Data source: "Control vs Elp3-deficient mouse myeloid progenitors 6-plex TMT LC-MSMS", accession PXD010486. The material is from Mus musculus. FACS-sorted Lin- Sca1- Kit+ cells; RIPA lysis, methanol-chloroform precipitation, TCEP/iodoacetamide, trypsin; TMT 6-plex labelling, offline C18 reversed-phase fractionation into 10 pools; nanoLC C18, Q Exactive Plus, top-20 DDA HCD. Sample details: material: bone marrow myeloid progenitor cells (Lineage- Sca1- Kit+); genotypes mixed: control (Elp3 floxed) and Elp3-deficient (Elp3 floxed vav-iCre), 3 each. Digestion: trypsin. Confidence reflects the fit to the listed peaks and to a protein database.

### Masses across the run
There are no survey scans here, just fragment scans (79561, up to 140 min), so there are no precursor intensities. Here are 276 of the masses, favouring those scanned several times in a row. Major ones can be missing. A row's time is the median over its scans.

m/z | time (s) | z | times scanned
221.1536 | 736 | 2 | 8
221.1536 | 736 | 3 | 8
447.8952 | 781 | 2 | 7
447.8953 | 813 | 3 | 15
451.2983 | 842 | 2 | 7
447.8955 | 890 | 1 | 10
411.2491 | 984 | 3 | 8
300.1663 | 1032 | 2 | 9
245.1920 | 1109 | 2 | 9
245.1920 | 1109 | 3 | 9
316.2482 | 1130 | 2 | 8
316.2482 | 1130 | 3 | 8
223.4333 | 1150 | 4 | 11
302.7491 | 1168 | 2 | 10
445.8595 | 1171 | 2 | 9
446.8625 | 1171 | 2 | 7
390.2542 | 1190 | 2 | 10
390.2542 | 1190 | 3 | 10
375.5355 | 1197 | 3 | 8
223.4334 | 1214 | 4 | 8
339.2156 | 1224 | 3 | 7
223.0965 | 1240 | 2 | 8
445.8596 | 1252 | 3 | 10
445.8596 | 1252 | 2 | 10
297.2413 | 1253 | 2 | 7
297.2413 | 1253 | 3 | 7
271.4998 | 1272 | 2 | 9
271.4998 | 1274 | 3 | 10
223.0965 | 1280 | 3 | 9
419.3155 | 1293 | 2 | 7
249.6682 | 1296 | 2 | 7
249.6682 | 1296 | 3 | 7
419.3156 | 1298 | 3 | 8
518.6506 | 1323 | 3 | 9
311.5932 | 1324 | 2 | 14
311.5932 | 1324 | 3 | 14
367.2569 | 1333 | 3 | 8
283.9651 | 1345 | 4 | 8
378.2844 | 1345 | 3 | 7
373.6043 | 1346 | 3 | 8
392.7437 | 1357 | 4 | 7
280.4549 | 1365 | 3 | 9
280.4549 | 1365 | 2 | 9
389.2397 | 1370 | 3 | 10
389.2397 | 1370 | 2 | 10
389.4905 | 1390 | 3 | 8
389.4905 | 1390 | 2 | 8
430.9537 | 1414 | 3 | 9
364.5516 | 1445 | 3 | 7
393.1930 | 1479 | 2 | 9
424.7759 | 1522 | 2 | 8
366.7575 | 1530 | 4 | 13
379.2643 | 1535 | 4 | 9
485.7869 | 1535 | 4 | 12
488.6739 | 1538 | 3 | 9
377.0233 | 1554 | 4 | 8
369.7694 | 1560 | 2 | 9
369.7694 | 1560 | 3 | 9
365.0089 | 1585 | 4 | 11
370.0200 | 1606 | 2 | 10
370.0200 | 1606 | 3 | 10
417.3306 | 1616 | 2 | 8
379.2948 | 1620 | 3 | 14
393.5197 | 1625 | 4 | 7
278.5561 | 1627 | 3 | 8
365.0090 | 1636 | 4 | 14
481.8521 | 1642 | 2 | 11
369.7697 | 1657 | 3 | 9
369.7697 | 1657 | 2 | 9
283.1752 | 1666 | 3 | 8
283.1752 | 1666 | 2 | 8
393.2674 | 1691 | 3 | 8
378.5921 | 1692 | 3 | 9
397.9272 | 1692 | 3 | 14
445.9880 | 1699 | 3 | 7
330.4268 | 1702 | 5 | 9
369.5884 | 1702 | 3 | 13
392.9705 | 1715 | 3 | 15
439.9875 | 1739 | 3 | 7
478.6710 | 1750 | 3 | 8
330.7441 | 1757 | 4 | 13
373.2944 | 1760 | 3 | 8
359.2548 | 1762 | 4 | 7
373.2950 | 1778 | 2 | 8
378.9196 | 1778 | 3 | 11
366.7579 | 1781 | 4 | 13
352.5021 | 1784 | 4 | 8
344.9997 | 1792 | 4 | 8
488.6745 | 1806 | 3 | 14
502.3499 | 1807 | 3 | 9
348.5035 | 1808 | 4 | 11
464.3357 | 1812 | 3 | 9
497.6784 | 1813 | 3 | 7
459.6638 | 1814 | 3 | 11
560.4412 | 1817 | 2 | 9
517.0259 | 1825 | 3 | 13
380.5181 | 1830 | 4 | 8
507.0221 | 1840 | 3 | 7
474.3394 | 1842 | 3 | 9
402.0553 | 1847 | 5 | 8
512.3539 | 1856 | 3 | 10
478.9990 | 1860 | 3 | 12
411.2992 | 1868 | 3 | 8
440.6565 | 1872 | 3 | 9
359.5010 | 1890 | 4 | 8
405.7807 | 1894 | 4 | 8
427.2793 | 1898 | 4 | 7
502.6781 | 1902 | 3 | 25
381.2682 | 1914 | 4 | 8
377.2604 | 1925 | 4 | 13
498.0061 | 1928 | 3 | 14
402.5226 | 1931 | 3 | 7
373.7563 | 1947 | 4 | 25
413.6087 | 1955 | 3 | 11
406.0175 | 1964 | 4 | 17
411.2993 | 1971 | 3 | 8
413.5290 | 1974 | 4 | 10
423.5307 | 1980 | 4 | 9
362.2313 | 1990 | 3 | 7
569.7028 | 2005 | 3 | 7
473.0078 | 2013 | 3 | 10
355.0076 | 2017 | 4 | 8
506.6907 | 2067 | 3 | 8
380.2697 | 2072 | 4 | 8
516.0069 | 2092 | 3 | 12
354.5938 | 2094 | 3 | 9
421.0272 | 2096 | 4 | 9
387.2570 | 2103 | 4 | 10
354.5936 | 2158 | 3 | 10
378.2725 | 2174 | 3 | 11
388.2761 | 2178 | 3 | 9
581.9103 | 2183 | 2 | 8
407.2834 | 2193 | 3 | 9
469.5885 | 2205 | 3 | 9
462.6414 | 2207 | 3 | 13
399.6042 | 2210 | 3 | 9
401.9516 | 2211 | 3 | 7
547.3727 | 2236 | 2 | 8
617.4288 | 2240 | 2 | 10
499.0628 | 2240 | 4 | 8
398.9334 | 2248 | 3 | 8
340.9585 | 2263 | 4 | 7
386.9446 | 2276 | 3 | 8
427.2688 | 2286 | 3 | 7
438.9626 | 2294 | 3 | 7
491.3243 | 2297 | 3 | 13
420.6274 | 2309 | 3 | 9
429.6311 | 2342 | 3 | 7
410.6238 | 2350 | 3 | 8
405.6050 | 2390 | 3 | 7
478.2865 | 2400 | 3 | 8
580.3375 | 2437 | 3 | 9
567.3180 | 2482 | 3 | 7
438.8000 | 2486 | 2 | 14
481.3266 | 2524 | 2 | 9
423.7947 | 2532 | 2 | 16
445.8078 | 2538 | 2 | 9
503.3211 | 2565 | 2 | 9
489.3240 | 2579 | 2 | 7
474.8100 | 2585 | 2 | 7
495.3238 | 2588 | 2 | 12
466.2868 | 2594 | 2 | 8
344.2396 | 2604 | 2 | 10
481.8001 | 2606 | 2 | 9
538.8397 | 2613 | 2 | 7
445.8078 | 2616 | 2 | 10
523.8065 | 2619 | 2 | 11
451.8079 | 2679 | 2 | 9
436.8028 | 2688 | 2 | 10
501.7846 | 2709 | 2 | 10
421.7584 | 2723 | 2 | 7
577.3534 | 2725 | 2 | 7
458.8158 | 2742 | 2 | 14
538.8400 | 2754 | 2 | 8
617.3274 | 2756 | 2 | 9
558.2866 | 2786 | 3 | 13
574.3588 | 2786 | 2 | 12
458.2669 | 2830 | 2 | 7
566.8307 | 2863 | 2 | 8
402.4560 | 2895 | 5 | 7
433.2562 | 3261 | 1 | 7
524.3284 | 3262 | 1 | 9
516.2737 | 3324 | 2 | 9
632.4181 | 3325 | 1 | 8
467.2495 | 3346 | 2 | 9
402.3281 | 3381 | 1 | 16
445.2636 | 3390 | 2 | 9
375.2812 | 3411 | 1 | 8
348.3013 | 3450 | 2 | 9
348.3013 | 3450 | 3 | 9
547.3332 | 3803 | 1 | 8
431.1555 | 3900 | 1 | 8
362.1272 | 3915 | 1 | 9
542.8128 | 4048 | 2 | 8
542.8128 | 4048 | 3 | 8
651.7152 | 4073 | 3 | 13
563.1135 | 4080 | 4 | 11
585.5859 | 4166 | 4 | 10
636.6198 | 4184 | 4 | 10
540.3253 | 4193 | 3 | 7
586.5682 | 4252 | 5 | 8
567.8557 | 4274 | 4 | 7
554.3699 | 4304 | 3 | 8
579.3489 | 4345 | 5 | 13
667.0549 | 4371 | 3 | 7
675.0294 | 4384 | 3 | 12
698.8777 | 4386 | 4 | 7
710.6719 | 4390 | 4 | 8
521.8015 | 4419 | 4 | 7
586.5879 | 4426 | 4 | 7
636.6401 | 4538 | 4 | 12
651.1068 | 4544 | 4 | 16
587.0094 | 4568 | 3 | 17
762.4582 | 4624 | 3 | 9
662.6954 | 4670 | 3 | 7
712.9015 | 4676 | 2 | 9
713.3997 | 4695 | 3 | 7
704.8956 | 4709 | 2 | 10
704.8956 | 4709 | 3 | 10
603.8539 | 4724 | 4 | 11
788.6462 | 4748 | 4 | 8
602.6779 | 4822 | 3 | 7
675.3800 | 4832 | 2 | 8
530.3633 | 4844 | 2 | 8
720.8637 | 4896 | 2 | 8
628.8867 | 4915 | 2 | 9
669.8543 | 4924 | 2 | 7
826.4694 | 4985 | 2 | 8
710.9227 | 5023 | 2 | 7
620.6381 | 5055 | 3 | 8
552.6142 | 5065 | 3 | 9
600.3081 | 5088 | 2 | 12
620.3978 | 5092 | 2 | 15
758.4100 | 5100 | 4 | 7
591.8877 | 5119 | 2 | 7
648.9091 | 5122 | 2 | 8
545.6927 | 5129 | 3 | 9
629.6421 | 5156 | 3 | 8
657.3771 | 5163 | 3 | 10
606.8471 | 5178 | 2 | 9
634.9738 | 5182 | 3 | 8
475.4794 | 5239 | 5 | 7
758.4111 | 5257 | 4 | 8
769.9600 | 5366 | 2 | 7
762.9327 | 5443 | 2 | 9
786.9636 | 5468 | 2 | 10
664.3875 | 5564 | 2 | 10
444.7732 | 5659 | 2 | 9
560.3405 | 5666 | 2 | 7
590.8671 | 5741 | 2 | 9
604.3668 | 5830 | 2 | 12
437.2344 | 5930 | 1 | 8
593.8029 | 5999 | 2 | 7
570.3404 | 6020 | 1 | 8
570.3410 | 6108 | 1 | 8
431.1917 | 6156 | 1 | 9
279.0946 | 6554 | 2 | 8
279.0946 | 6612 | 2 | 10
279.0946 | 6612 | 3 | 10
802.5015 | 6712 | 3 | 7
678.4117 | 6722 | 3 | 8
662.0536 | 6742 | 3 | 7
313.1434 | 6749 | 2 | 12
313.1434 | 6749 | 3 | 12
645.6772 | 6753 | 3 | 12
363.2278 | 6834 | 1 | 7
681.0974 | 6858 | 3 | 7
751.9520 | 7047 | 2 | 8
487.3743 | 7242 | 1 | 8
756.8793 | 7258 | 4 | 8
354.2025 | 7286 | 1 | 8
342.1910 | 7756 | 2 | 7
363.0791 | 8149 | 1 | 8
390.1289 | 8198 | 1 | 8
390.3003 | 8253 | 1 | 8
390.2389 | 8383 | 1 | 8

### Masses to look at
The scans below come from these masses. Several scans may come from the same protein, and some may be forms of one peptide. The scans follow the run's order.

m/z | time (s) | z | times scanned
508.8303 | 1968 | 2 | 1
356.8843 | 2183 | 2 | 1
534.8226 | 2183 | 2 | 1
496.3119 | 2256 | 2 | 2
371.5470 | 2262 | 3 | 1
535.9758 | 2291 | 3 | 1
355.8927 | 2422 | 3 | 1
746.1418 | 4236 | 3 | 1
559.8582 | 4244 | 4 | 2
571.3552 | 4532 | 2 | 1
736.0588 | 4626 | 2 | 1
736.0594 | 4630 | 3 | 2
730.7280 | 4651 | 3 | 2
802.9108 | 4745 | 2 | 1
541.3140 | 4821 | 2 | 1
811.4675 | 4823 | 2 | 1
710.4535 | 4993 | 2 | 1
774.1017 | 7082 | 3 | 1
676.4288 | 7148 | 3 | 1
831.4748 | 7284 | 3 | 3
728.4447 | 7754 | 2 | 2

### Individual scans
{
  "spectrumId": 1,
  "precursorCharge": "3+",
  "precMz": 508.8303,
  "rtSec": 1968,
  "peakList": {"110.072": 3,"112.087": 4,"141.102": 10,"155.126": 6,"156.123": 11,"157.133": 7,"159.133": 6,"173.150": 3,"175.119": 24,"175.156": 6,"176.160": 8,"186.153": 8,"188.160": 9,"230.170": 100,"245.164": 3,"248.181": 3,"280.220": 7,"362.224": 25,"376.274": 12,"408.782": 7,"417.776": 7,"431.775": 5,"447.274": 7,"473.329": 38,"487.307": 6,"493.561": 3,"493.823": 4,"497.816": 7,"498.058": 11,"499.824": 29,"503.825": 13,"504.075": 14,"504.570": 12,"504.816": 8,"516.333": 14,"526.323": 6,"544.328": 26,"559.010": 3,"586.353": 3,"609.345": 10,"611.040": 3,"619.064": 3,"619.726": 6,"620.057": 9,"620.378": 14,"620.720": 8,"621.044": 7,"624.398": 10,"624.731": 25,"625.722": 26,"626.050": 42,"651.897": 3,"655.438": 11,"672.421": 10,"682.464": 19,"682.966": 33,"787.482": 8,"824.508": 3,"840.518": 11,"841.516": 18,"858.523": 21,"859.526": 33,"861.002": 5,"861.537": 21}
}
Sequence: no reliable match

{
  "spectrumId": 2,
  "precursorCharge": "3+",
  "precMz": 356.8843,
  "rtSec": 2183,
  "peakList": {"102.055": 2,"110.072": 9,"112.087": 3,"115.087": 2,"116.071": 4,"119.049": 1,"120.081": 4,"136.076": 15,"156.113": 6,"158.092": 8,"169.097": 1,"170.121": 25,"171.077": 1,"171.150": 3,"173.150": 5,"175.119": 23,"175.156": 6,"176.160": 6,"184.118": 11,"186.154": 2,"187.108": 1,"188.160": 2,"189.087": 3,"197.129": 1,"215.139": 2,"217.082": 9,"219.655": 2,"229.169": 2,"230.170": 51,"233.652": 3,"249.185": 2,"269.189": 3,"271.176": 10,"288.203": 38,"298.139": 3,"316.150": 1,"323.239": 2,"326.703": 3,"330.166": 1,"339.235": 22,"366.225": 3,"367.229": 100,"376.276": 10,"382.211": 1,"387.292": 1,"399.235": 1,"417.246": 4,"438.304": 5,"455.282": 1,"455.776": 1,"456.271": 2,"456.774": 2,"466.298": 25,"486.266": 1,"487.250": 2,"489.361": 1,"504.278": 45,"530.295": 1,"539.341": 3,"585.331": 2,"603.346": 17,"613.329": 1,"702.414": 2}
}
Sequence: [+229.1629]-HVVSEIR
Probability: 99%
Source protein: Galactokinase (Galk1, Q9R0N0)
Peak labels:
- 102.06: imm. E
- 110.07: imm. H
- 112.09: imm. R-NH3
- 158.09: y1-NH3
- 169.10: internal VS-H2O
- 175.12: y1
- 184.12: b1 2+
- 187.11: internal VS
- 189.09: internal SE-CO
- 217.08: internal SE
- 230.17: tag ion
- 233.65: b2 2+
- 271.18: y2-NH3
- 288.20: y2
- 298.14: internal VSE-H2O
- 316.15: internal VSE
- 326.70: b4 2+
- 330.17: internal SEI
- 339.24: a1
- 367.23: b1
- 399.24: y3-H2O
- 417.25: y3
- 438.30: a2
- 466.30: b2
- 486.27: y4-H2O
- 487.25: y4-NH3
- 504.28: y4
- 585.33: y5-H2O
- 603.35: y5
- 702.41: y6

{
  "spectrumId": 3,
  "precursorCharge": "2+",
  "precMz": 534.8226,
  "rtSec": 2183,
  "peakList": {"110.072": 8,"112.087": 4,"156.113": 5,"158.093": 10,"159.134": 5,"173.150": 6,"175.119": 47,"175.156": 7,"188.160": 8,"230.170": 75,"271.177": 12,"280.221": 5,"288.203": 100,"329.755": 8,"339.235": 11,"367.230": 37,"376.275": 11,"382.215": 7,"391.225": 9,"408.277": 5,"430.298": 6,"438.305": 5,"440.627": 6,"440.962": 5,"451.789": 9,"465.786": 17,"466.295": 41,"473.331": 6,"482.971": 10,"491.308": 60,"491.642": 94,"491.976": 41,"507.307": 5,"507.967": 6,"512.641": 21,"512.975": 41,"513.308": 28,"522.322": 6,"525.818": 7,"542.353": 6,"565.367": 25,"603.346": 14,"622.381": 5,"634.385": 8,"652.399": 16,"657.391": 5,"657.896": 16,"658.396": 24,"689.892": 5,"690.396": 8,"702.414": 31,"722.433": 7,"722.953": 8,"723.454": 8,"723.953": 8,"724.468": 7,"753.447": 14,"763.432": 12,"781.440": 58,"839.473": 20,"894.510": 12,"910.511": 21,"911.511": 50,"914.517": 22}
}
Same neutral mass as scan 2, at another charge and at about the same time. Recurring here: that scan's b1, b2, y1, y2, y5 and y6.
Sequence: [+229.1629]-HVVSEIR
Probability: 98%
Source protein: Galactokinase (Galk1, Q9R0N0)
Peak labels:
- 110.07: imm. H
- 112.09: imm. R-NH3
- 158.09: y1-NH3
- 175.12: y1
- 230.17: tag ion
- 271.18: y2-NH3
- 288.20: y2
- 339.24: a1
- 367.23: b1
- 382.22: b5-H2O 2+
- 391.23: b5 2+
- 438.31: a2
- 466.30: b2
- 525.82: precursor-H2O 2+
- 565.37: b3
- 603.35: y5
- 634.39: b4-H2O
- 652.40: b4
- 702.41: y6
- 753.45: a5
- 763.43: b5-H2O
- 781.44: b5

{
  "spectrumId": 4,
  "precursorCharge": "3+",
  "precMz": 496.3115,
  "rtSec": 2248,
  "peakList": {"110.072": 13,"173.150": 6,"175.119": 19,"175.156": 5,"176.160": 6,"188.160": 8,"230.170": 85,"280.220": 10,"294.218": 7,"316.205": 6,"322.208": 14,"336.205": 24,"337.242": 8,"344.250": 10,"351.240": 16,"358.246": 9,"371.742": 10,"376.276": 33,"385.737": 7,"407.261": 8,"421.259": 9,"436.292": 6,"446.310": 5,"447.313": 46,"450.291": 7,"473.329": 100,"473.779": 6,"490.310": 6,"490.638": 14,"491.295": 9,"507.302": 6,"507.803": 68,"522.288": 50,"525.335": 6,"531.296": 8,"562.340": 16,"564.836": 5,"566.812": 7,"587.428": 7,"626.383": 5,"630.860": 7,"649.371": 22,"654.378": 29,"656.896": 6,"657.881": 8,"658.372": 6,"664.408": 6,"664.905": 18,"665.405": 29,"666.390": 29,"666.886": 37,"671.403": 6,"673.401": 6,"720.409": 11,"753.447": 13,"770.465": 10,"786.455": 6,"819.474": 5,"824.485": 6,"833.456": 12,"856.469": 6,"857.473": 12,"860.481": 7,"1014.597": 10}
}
Sequence: [+229.1629]-K[+229.1629]NPTDPK[+229.1629]
Probability: 95%
Source protein: Delta(14)-sterol reductase LBR (Lbr, Q3U9G9)
Peak labels:
- 230.17: tag ion
- 294.22: b1 2+
- 351.24: b2 2+
- 376.28: y1
- 450.29: b4 2+
- 473.33: y2
- 490.31: precursor-H2O 3+
- 490.64: precursor-NH3 3+
- 507.80: b5 2+
- 587.43: b1
- 786.46: y5
- 1014.60: b5
Looks chimeric with: [+229.1629]-VRGEVASDAK[+229.1629] [z=3] - y2 447.31, y3 562.34, y4 649.37, b4 671.40, y5 720.41, y6 819.47

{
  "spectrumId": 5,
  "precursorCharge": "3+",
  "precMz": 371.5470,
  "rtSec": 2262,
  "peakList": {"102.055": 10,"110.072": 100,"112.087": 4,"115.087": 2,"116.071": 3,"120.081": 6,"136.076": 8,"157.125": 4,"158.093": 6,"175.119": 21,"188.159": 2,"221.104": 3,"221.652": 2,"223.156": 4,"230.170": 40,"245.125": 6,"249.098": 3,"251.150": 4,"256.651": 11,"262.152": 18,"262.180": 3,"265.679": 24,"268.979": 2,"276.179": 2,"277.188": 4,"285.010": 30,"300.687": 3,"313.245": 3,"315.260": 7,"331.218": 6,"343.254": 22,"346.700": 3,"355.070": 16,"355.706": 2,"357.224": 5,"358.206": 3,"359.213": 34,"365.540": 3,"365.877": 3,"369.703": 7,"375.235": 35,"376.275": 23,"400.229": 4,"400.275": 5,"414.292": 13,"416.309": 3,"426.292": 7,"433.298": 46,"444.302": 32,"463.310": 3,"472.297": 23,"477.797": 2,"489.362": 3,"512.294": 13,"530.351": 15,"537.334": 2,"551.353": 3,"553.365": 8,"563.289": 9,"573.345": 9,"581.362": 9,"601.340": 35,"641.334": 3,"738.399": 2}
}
Sequence: [+229.1629]-EIEHLSR
Probability: 99%
Source protein: Structural maintenance of chromosomes protein 2 (Smc2, Q8CG48)
Peak labels:
- 102.06: imm. E
- 110.07: imm. H
- 112.09: imm. R-NH3
- 158.09: y1-NH3
- 175.12: y1
- 223.16: internal HL-CO
- 230.17: tag ion
- 245.13: y2-NH3
- 251.15: internal HL
- 256.65: y4 2+
- 262.15: y2
- 331.22: a1
- 357.22: y3-H2O
- 358.21: y3-NH3
- 359.21: b1
- 365.54: precursor-H2O 3+
- 365.88: precursor-H2O 3+ M+1
- 369.70: b4 2+
- 375.24: y3
- 444.30: a2
- 472.30: b2
- 512.29: y4
- 573.35: a3
- 601.34: b3
- 641.33: y5
- 738.40: b4

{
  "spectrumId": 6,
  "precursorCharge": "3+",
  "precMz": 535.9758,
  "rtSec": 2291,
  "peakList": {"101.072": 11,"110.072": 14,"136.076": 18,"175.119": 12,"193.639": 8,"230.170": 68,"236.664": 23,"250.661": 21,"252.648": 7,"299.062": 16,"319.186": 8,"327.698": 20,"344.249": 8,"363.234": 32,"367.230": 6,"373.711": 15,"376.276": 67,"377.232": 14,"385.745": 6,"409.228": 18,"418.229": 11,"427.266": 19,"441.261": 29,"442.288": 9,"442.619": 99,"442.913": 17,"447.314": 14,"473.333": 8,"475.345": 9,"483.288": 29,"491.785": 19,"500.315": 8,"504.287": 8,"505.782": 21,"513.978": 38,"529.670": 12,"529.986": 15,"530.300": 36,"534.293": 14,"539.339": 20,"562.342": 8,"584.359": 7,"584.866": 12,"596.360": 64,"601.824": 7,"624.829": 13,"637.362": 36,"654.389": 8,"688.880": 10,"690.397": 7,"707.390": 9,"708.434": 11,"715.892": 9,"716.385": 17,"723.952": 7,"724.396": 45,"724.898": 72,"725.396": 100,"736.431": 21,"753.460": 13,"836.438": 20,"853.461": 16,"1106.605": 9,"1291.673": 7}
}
Sequence: [+229.1629]-RNPGVQEGYK[+229.1629]
Probability: 99%
Source protein: Bifunctional phosphoribosylaminoimidazole carboxylase/phosphoribosylaminoimidazole succinocarboxamide synthetase (Paics, Q9DCL9)
Peak labels:
- 101.07: imm. Q
- 136.08: imm. Y
- 193.64: b1 2+
- 230.17: tag ion
- 250.66: b2 2+
- 319.19: b4-NH3 2+
- 327.70: b4 2+
- 376.28: y1
- 377.23: b5 2+
- 418.23: y5-H2O 2+
- 441.26: b6 2+
- 483.29: b2-NH3
- 500.32: b2
- 505.78: b7 2+
- 530.30: precursor-NH3 3+
- 534.29: b8 2+
- 539.34: y2
- 596.36: y3
- 601.82: y9-H2O 2+
- 637.36: b4-NH3
- 654.39: b4
- 707.39: y4-H2O
- 725.40: y4
- 736.43: b5-NH3
- 753.46: b5
- 836.44: y5-NH3
- 853.46: y5
- 1106.61: y8

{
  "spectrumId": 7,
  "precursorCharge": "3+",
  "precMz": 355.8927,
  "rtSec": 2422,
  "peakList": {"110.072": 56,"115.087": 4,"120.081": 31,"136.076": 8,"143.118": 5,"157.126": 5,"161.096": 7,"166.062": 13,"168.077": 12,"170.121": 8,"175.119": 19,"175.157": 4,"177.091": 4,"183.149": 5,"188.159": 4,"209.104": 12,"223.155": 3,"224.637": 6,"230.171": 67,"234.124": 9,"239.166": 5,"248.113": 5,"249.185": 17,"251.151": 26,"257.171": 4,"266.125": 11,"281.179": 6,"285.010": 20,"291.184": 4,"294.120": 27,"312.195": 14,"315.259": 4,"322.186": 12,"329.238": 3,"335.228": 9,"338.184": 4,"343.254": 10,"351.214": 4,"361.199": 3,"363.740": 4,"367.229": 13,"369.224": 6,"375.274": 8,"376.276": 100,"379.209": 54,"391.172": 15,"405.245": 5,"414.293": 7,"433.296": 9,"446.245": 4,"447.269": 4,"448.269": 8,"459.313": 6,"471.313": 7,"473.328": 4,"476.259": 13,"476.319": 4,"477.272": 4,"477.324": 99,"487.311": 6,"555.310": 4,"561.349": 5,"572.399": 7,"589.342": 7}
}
Sequence: IHAGPITK[+229.1629]
Probability: 99%
Source protein: 26S proteasome regulatory subunit 10B (Psmc6, P62334)
Peak labels:
- 110.07: imm. H
- 209.10: internal HA
- 223.16: a2
- 230.17: tag ion
- 239.17: y2 2+
- 251.15: b2
- 266.13: internal HAG
- 322.19: b3
- 335.23: y4-H2O 2+
- 351.21: a4
- 361.20: b4-H2O
- 363.74: y5-H2O 2+
- 376.28: y1
- 379.21: b4
- 448.27: a5
- 459.31: y2-H2O
- 476.26: b5
- 477.32: y2
- 561.35: a6
- 572.40: y3-H2O
- 589.34: b6

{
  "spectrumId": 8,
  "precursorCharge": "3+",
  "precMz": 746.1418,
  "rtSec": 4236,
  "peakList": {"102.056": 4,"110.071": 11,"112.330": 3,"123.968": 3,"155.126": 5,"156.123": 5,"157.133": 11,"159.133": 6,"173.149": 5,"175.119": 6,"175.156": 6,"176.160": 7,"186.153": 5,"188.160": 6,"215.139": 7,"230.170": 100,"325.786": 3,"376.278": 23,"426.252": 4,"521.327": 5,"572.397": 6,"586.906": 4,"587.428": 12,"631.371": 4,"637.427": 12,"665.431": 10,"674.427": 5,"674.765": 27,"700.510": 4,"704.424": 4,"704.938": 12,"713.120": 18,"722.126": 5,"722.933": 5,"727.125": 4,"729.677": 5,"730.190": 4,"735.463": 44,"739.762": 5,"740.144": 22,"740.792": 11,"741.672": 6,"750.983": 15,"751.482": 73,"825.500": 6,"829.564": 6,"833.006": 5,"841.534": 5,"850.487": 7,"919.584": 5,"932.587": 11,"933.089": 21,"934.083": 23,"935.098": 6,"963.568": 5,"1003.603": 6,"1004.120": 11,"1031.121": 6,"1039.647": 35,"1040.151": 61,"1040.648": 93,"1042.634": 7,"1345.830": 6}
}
Sequence: [+229.1629]-K[+229.1629]LESK[+229.1629]LDYK[+229.1629]PV
Probability: 99%
Source protein: 26S proteasome regulatory subunit 10B (Psmc6, P62334)
Peak labels:
- 102.06: imm. E
- 215.14: y2
- 230.17: tag ion
- 572.40: y3
- 587.43: b1
- 637.43: b5 2+
- 700.51: b2
- 704.42: y8 2+
- 735.46: y4
- 740.14: precursor-H2O 3+
- 751.48: b7 2+
- 825.50: y10 2+
- 829.56: b3
- 833.01: b8 2+
- 850.49: y5
- 963.57: y6

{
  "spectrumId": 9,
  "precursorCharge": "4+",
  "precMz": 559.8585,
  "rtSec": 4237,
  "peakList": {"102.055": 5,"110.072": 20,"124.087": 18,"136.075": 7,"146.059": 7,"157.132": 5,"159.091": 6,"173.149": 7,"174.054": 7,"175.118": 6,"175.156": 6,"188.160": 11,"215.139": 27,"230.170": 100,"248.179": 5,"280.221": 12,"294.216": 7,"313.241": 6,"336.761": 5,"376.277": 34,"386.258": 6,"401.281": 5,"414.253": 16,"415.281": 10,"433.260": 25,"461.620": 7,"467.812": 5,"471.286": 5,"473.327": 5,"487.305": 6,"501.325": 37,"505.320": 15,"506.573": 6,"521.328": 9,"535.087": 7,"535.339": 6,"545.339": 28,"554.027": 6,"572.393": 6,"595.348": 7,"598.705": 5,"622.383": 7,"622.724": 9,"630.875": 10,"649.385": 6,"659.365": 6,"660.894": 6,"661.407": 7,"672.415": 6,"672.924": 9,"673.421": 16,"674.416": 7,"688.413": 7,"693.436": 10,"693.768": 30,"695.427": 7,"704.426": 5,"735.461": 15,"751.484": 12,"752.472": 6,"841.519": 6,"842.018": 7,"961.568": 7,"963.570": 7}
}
Same neutral mass as scan 8, in a different charge state and at about the same time. Recurring here: that scan's b7 2+, y2, y3, y4, y6 and y8 2+.
Sequence: [+229.1629]-K[+229.1629]LESK[+229.1629]LDYK[+229.1629]PV
Probability: 99%
Source protein: 26S proteasome regulatory subunit 10B (Psmc6, P62334)
Peak labels:
- 102.06: imm. E
- 136.08: imm. Y
- 215.14: y2
- 230.17: tag ion
- 294.22: b1 2+
- 415.28: b3 2+
- 501.33: b7 3+
- 572.39: y3
- 695.43: y8-H2O 2+
- 704.43: y8 2+
- 735.46: y4
- 751.48: b7 2+
- 963.57: y6

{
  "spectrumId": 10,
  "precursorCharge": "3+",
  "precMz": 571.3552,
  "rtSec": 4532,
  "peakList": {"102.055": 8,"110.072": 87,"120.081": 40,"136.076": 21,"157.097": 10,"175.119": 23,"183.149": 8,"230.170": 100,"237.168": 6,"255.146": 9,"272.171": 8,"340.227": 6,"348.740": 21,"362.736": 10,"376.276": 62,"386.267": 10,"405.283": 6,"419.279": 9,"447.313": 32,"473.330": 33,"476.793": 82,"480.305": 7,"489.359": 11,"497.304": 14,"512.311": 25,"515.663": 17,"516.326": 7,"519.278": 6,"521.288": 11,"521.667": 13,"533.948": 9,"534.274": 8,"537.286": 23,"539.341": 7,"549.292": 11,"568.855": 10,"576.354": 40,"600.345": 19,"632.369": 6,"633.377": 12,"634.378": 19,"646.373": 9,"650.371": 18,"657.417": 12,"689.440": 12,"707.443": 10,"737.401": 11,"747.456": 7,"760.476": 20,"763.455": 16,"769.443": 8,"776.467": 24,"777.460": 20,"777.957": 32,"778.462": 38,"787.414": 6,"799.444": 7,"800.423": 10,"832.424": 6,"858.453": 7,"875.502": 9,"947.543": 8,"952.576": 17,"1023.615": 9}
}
Sequence: [+229.1629]-RQPILDAIEAK[+229.1629]
Probability: 99%
Source protein: Serine/threonine-protein kinase 4 (Stk4, Q9JI11)
Peak labels:
- 102.06: imm. E
- 230.17: tag ion
- 362.74: b4 2+
- 376.28: y1
- 386.27: b1
- 419.28: b5 2+
- 447.31: y2
- 476.79: b6 2+
- 497.30: b2-NH3
- 512.31: b7 2+
- 568.86: b8 2+
- 576.35: y3
- 633.38: b9 2+
- 689.44: y4
- 707.44: b4-NH3
- 760.48: y5
- 875.50: y6
- 952.58: b6
- 1023.62: b7

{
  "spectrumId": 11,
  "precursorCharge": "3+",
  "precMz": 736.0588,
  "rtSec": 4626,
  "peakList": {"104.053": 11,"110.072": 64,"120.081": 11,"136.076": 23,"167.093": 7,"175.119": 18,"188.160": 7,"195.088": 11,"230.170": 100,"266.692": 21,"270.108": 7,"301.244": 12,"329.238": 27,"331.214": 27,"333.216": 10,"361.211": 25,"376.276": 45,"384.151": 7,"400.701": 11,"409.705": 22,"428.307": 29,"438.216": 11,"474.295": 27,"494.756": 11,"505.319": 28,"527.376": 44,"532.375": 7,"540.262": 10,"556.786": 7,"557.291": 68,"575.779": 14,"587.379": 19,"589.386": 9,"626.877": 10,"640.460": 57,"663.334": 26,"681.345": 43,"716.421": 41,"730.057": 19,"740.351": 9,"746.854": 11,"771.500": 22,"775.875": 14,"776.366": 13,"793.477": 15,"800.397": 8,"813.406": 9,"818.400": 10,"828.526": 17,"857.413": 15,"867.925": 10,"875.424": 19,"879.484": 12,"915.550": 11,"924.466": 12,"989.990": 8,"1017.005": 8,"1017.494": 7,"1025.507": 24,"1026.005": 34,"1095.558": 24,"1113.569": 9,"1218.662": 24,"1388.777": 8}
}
Sequence: [+229.1629]-VVVLMGSTSDLGH[+15.9949]C[+57.0215]EK[+229.1629]
Probability: 65%
Could also be: another sequence or form, probability 35%
Source protein: Bifunctional phosphoribosylaminoimidazole carboxylase/phosphoribosylaminoimidazole succinocarboxamide synthetase (Paics, Q9DCL9), if the peptide is right
Peak labels:
- 104.05: imm. M
- 110.07: imm. H
- 230.17: tag ion
- 301.24: a1
- 329.24: b1
- 376.28: y1
- 400.70: y4-H2O 2+
- 409.71: y4 2+
- 428.31: b2
- 438.22: y5 2+
- 494.76: y6 2+
- 505.32: y2
- 527.38: b3
- 640.46: b4
- 730.06: precursor-H2O 3+
- 771.50: b5
- 800.40: y4-H2O
- 818.40: y4
- 828.53: b6
- 857.41: y5-H2O
- 875.42: y5
- 915.55: b7
- 1218.66: b10
- 1388.78: b12

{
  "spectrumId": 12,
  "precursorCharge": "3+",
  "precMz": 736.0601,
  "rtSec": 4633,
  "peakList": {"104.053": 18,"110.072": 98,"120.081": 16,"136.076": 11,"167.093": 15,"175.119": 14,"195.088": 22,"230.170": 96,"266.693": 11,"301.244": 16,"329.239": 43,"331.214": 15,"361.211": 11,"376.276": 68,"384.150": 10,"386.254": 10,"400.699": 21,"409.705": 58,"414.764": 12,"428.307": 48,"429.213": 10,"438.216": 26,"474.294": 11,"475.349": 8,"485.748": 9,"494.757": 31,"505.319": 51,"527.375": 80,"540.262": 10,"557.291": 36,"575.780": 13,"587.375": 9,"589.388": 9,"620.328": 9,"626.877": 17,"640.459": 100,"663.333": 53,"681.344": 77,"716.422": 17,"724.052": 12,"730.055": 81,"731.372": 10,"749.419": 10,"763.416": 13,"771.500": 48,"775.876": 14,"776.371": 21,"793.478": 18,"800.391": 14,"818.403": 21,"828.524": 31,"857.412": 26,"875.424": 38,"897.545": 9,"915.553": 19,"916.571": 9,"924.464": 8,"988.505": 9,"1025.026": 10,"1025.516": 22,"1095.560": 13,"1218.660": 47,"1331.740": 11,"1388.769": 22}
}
Sequence: [+229.1629]-VVVLMGSTSDLGH[+15.9949]C[+57.0215]EK[+229.1629]
Probability: 55%
Could also be: another sequence or form, probability 45%
Source protein: Bifunctional phosphoribosylaminoimidazole carboxylase/phosphoribosylaminoimidazole succinocarboxamide synthetase (Paics, Q9DCL9), if the peptide is right
Peak labels:
- 104.05: imm. M
- 110.07: imm. H
- 230.17: tag ion
- 301.24: a1
- 329.24: b1
- 376.28: y1
- 400.70: y4-H2O 2+
- 409.71: y4 2+
- 428.31: b2
- 429.21: y5-H2O 2+
- 438.22: y5 2+
- 485.75: y6-H2O 2+
- 494.76: y6 2+
- 505.32: y2
- 527.38: b3
- 640.46: b4
- 730.06: precursor-H2O 3+
- 771.50: b5
- 800.39: y4-H2O
- 818.40: y4
- 828.52: b6
- 857.41: y5-H2O
- 875.42: y5
- 897.55: b7-H2O
- 915.55: b7
- 988.51: y6
- 1218.66: b10
- 1331.74: b11
- 1388.77: b12

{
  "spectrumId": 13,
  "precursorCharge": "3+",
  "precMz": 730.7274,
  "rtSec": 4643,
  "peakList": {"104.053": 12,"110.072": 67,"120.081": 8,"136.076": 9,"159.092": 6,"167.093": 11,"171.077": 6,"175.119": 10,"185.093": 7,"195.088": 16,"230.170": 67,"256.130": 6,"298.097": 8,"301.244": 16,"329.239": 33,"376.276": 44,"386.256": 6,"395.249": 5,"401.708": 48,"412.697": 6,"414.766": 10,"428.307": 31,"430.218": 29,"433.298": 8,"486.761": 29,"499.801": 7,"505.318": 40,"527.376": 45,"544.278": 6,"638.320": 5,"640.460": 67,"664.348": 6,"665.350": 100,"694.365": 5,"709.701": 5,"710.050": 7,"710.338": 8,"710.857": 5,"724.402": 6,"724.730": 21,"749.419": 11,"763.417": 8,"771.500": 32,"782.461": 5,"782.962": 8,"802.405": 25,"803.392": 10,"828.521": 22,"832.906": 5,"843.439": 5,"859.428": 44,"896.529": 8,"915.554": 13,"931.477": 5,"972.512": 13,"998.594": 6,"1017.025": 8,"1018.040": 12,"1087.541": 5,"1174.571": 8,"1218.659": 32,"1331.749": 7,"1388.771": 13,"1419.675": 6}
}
Sequence: [+229.1629]-VVVLMGSTSDLGHC[+57.0215]EK[+229.1629]
Probability: 99%
Source protein: Bifunctional phosphoribosylaminoimidazole carboxylase/phosphoribosylaminoimidazole succinocarboxamide synthetase (Paics, Q9DCL9)
Peak labels:
- 104.05: imm. M
- 110.07: imm. H
- 167.09: internal GH-CO
- 195.09: internal GH
- 230.17: tag ion
- 298.10: internal HC[+57.0215]
- 301.24: a1
- 329.24: b1
- 376.28: y1
- 401.71: y4 2+
- 428.31: b2
- 430.22: y5 2+
- 486.76: y6 2+
- 505.32: y2
- 527.38: b3
- 544.28: y7 2+
- 638.32: y9 2+
- 640.46: b4
- 665.35: y3
- 710.34: y11 2+
- 724.73: precursor-H2O 3+
- 763.42: b13 2+
- 771.50: b5
- 802.41: y4
- 828.52: b6
- 843.44: b14 2+
- 859.43: y5
- 915.55: b7
- 931.48: y15 2+
- 972.51: y6
- 998.59: b8-H2O
- 1087.54: y7
- 1174.57: y8
- 1218.66: b10
- 1331.75: b11
- 1388.77: b12
- 1419.68: y11

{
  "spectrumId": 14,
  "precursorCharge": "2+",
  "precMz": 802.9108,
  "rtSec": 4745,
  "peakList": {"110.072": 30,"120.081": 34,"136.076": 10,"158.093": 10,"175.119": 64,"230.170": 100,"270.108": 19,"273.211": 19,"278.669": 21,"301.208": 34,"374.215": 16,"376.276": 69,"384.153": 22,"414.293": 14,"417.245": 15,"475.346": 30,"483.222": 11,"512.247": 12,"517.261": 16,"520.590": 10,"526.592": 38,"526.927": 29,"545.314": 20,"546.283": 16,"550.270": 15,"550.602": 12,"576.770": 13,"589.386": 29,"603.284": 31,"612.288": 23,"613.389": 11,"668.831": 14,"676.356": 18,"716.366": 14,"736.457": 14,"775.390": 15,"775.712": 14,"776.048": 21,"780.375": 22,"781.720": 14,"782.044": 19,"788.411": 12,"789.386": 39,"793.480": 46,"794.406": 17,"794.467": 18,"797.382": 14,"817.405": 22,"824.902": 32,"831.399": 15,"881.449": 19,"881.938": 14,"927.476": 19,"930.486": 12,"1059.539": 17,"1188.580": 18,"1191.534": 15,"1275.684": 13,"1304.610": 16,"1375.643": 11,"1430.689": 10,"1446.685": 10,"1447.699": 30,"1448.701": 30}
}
Sequence: [+229.1629]-ALNC[+57.0215]EIEELER
Probability: 99%
Source protein: Structural maintenance of chromosomes protein 2 (Smc2, Q8CG48)
Peak labels:
- 158.09: y1-NH3
- 175.12: y1
- 230.17: tag ion
- 273.21: a1
- 301.21: b1
- 414.29: b2
- 417.25: y3
- 546.28: y4
- 788.41: y6
- 794.41: precursor-NH3 2+
- 817.41: b5
- 930.49: b6
- 1059.54: b7
- 1188.58: b8
- 1191.53: y9
- 1304.61: y10
- 1430.69: b10

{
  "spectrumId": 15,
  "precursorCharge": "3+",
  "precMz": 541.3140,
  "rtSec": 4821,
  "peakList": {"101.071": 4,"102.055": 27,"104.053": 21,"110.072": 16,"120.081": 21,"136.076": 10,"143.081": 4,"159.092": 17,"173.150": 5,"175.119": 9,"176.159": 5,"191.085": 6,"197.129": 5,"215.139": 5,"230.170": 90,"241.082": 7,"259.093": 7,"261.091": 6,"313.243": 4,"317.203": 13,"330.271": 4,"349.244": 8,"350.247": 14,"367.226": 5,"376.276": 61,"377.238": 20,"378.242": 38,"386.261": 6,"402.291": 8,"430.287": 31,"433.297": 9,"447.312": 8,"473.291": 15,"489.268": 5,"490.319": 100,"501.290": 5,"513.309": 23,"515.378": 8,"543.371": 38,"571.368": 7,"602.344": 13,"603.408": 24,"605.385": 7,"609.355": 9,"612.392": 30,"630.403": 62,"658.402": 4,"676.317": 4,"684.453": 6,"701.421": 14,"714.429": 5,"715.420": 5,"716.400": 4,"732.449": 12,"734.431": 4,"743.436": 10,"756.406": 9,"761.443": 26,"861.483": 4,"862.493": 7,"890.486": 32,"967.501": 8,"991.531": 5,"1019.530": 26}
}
Sequence: [+229.1629]-SLISMEEINK[+229.1629]
Probability: 99%
Source protein: Translin-associated protein X (Tsnax, Q9QZE7)
Peak labels:
- 102.06: imm. E
- 104.05: imm. M
- 230.17: tag ion
- 241.08: internal EE-H2O
- 259.09: internal EE
- 261.09: internal ME
- 317.20: b1
- 376.28: y1
- 402.29: a2
- 430.29: b2
- 473.29: y2-NH3
- 490.32: y2
- 515.38: a3
- 543.37: b3
- 603.41: y3
- 612.39: b4-H2O
- 630.40: b4
- 714.43: y4-H2O
- 715.42: y4-NH3
- 732.45: y4
- 743.44: b5-H2O
- 761.44: b5
- 861.48: y5
- 862.49: a6
- 890.49: b6
- 991.53: a7
- 1019.53: b7

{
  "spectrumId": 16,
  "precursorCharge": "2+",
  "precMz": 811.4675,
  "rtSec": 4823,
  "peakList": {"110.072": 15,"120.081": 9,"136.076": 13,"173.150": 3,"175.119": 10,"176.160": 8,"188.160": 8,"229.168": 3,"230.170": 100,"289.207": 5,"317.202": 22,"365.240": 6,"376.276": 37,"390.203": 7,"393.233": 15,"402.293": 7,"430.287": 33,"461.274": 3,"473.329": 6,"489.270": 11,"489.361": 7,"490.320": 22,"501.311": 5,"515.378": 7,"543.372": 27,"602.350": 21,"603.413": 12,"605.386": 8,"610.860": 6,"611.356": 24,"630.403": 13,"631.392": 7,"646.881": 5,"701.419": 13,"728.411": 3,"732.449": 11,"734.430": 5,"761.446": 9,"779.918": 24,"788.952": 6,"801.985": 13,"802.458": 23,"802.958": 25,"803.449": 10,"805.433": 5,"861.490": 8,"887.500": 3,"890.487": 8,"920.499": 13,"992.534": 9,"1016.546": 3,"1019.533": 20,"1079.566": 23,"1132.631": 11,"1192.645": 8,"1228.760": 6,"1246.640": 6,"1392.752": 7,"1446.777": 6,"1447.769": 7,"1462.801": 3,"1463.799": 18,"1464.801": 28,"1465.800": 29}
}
Same neutral mass as scan 15, at another charge and at about the same time. Recurring here: scan 15's b5, b6, b7, y1, y2, y3, y4 and y5.
Sequence: [+229.1629]-SLISMEEINK[+229.1629]
Probability: 99%
Source protein: Translin-associated protein X (Tsnax, Q9QZE7)
Peak labels:
- 230.17: tag ion
- 289.21: a1
- 317.20: b1
- 376.28: y1
- 402.29: a2
- 430.29: b2
- 490.32: y2
- 515.38: a3
- 543.37: b3
- 603.41: y3
- 630.40: b4
- 732.45: y4
- 761.45: b5
- 802.46: precursor-H2O 2+
- 802.96: precursor-NH3 2+
- 861.49: y5
- 890.49: b6
- 992.53: y6
- 1019.53: b7
- 1079.57: y7
- 1132.63: b8
- 1192.65: y8

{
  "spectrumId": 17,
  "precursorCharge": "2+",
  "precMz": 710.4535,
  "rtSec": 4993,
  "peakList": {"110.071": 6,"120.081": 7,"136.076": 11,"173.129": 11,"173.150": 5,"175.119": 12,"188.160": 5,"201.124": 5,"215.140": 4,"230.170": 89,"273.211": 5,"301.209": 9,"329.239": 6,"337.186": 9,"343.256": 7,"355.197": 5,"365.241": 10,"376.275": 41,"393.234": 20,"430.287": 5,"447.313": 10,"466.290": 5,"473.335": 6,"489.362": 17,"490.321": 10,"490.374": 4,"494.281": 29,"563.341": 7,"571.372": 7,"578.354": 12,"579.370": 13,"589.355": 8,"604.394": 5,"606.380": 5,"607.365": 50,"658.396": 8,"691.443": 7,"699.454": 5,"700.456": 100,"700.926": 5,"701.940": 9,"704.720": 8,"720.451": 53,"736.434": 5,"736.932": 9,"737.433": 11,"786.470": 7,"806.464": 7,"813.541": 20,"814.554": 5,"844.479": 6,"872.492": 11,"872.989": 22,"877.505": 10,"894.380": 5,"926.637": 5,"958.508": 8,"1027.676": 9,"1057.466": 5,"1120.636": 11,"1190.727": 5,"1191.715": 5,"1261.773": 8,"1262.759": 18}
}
Sequence: [+229.1629]-YTIIPLNK[+229.1629]
Probability: 99%
Source protein: Structural maintenance of chromosomes protein 2 (Smc2, Q8CG48)
Peak labels:
- 136.08: imm. Y
- 215.14: internal TI
- 230.17: tag ion
- 365.24: a1
- 376.28: y1
- 393.23: b1
- 466.29: a2
- 490.32: y2
- 494.28: b2
- 579.37: a3
- 589.36: b3-H2O
- 607.37: b3
- 700.46: y4
- 701.94: precursor-NH3 2+
- 720.45: b4
- 813.54: y5
- 1027.68: y7

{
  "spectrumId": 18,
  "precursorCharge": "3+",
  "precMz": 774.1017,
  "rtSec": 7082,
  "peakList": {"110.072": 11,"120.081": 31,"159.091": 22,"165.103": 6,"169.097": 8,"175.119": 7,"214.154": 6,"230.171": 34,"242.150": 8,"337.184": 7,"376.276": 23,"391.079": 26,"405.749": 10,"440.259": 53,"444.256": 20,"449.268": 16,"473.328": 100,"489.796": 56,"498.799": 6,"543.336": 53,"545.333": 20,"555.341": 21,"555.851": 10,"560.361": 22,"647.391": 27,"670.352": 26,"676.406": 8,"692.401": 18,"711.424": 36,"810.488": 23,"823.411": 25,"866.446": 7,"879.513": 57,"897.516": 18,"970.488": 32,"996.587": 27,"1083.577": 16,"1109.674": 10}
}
Sequence: unknown

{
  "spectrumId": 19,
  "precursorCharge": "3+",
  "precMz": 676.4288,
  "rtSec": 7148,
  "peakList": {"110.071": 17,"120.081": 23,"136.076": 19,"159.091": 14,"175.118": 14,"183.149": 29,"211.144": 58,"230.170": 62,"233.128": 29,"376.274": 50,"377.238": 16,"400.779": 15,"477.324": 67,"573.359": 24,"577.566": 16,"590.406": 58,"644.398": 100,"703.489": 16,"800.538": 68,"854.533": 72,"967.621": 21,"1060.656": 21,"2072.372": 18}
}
Sequence: [+229.1629]-FPVAPLIPYPLITK[+229.1629]
Probability: 99%
Source protein: RNA-binding protein 25 (Rbm25, B2RY56)
Peak labels:
- 120.08: imm. F
- 136.08: imm. Y
- 183.15: internal PL-CO
- 211.14: internal PL
- 230.17: tag ion
- 376.27: y1
- 377.24: b1
- 400.78: y5 2+
- 477.32: y2
- 573.36: b3
- 590.41: y3
- 644.40: b4
- 703.49: y4
- 800.54: y5
- 854.53: b6
- 967.62: b7
- 1060.66: y7

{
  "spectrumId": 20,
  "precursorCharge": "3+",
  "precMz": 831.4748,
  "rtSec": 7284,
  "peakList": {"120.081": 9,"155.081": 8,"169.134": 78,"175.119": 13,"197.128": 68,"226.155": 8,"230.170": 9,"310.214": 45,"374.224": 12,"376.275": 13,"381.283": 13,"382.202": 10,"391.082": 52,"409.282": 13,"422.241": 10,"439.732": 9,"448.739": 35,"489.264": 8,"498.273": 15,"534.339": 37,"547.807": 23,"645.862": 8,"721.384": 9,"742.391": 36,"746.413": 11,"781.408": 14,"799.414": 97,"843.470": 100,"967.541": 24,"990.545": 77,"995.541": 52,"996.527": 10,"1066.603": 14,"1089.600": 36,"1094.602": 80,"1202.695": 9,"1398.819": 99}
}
Sequence: [+229.1629]-GSPPSSGPVVPVLVFPPDLVFR
Probability: 99%
Source protein: Motile sperm domain-containing protein 3 (Mospd3, Q8BGG6)
Peak labels:
- 120.08: imm. F
- 155.08: internal GP
- 169.13: internal PV-CO
- 175.12: y1
- 197.13: internal PV
- 230.17: tag ion
- 310.21: internal PVL
- 374.22: b2
- 409.28: internal VPVL
- 422.24: y7 2+
- 534.34: y4
- 742.39: b6
- 746.41: y6
- 781.41: b7-H2O
- 799.41: b7
- 843.47: y7
- 967.54: a9
- 990.55: y8
- 995.54: b9
- 1066.60: a10
- 1089.60: y9
- 1094.60: b10
- 1202.70: y10
- 1398.82: y12

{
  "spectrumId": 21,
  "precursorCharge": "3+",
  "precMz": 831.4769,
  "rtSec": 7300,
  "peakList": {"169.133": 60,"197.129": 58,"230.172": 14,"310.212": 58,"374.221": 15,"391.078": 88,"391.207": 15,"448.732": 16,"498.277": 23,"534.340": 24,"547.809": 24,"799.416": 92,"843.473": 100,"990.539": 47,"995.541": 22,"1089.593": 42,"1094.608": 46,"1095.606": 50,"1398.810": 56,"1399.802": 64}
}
Same precursor as scan 20 and at about the same time. Shared peaks include scan 20's b7, b9, b10, y4, y7, y8, y9 and y12.
Sequence: [+229.1629]-GSPPSSGPVVPVLVFPPDLVFR
Probability: 90%
Source protein: Motile sperm domain-containing protein 3 (Mospd3, Q8BGG6)
Peak labels:
- 169.13: internal PV-CO
- 197.13: internal PV
- 230.17: tag ion
- 310.21: internal PVL
- 374.22: b2
- 534.34: y4
- 799.42: b7
- 843.47: y7
- 990.54: y8
- 995.54: b9
- 1089.59: y9
- 1094.61: b10
- 1095.61: b10 M+1
- 1398.81: y12
- 1399.80: y12 M+1

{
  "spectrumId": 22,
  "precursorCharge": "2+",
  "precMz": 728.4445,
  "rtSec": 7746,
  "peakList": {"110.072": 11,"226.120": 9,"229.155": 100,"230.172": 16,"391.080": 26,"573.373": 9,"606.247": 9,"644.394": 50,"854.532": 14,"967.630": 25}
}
Against scan 19, the neutral mass is about 571.39 Da lighter. The peaks in common include scan 19's b4, b6 and b7. Shifted by that mass: that scan's y5 to 229.16 (y2 here).
Sequence: [+229.1629]-FPVAPLIPYPL
Probability: 90%
Source protein: RNA-binding protein 25 (Rbm25, B2RY56)
Peak labels:
- 229.16: y2
- 230.17: tag ion
- 644.39: b4
- 854.53: b6
- 967.63: b7

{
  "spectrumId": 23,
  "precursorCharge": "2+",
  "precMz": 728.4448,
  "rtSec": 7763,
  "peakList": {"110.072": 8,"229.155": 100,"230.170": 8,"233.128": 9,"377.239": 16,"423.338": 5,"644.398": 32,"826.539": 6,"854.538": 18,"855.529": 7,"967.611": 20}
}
Same precursor as scan 22 and at about the same time. Shared peaks include scan 22's b4, b6, b7 and y2.
Sequence: [+229.1629]-FPVAPLIPYPL
Probability: 99%
Source protein: RNA-binding protein 25 (Rbm25, B2RY56)
Peak labels:
- 229.16: y2
- 230.17: tag ion
- 377.24: b1
- 644.40: b4
- 826.54: a6
- 854.54: b6
- 967.61: b7

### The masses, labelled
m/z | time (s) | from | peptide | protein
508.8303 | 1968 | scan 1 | unlabelled | -
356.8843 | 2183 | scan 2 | [+229.1629]-HVVSEIR | Galk1
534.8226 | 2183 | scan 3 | [+229.1629]-HVVSEIR | Galk1
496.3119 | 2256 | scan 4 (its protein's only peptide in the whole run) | [+229.1629]-K[+229.1629]NPTDPK[+229.1629] | Lbr (rests on one peptide)
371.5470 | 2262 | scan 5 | [+229.1629]-EIEHLSR | Smc2
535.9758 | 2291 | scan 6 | [+229.1629]-RNPGVQEGYK[+229.1629] | Paics
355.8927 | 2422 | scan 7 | IHAGPITK[+229.1629] | Psmc6
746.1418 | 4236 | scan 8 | [+229.1629]-K[+229.1629]LESK[+229.1629]LDYK[+229.1629]PV | Psmc6
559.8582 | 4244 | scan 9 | [+229.1629]-K[+229.1629]LESK[+229.1629]LDYK[+229.1629]PV | Psmc6
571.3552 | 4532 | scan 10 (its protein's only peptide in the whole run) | [+229.1629]-RQPILDAIEAK[+229.1629] | Stk4 (rests on one peptide)
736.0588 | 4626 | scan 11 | [+229.1629]-VVVLMGSTSDLGH[+15.9949]C[+57.0215]EK[+229.1629] (uncertain) | Paics, if the peptide is right
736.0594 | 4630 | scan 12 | [+229.1629]-VVVLMGSTSDLGH[+15.9949]C[+57.0215]EK[+229.1629] (uncertain) | Paics, if the peptide is right
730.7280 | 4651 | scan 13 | [+229.1629]-VVVLMGSTSDLGHC[+57.0215]EK[+229.1629] | Paics
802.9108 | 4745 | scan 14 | [+229.1629]-ALNC[+57.0215]EIEELER | Smc2
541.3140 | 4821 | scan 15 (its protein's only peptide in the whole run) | [+229.1629]-SLISMEEINK[+229.1629] | Tsnax (rests on one peptide)
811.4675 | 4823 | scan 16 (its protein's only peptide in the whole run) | [+229.1629]-SLISMEEINK[+229.1629] | Tsnax (rests on one peptide)
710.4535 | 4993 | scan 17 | [+229.1629]-YTIIPLNK[+229.1629] | Smc2
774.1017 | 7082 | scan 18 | unlabelled | -
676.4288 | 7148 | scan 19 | [+229.1629]-FPVAPLIPYPLITK[+229.1629] | Rbm25
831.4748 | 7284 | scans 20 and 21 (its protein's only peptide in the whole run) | [+229.1629]-GSPPSSGPVVPVLVFPPDLVFR | Mospd3 (rests on one peptide)
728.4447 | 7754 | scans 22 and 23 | [+229.1629]-FPVAPLIPYPL | Rbm25

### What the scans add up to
- Scans 5, 14 and 17: 3 peptides of Structural maintenance of chromosomes protein 2 (Smc2, Q8CG48). These scans cover residues 226-232, 276-286 and 573-580 of its 1191 residues.
- Scans 6 and 13: 2 peptides of Bifunctional phosphoribosylaminoimidazole carboxylase/phosphoribosylaminoimidazole succinocarboxamide synthetase (Paics, Q9DCL9). These scans cover residues 111-120 and 268-283 of its 425 residues. Scans 11 and 12 may belong here too.
- Scans 7, 8 and 9: 2 peptides of 26S proteasome regulatory subunit 10B (Psmc6, P62334). These scans cover residues 315-322 and 379-389 of its 389 residues.
- Scans 19, 22 and 23: 2 peptides of RNA-binding protein 25 (Rbm25, B2RY56). These scans cover residues 247-260 of its 838 residues.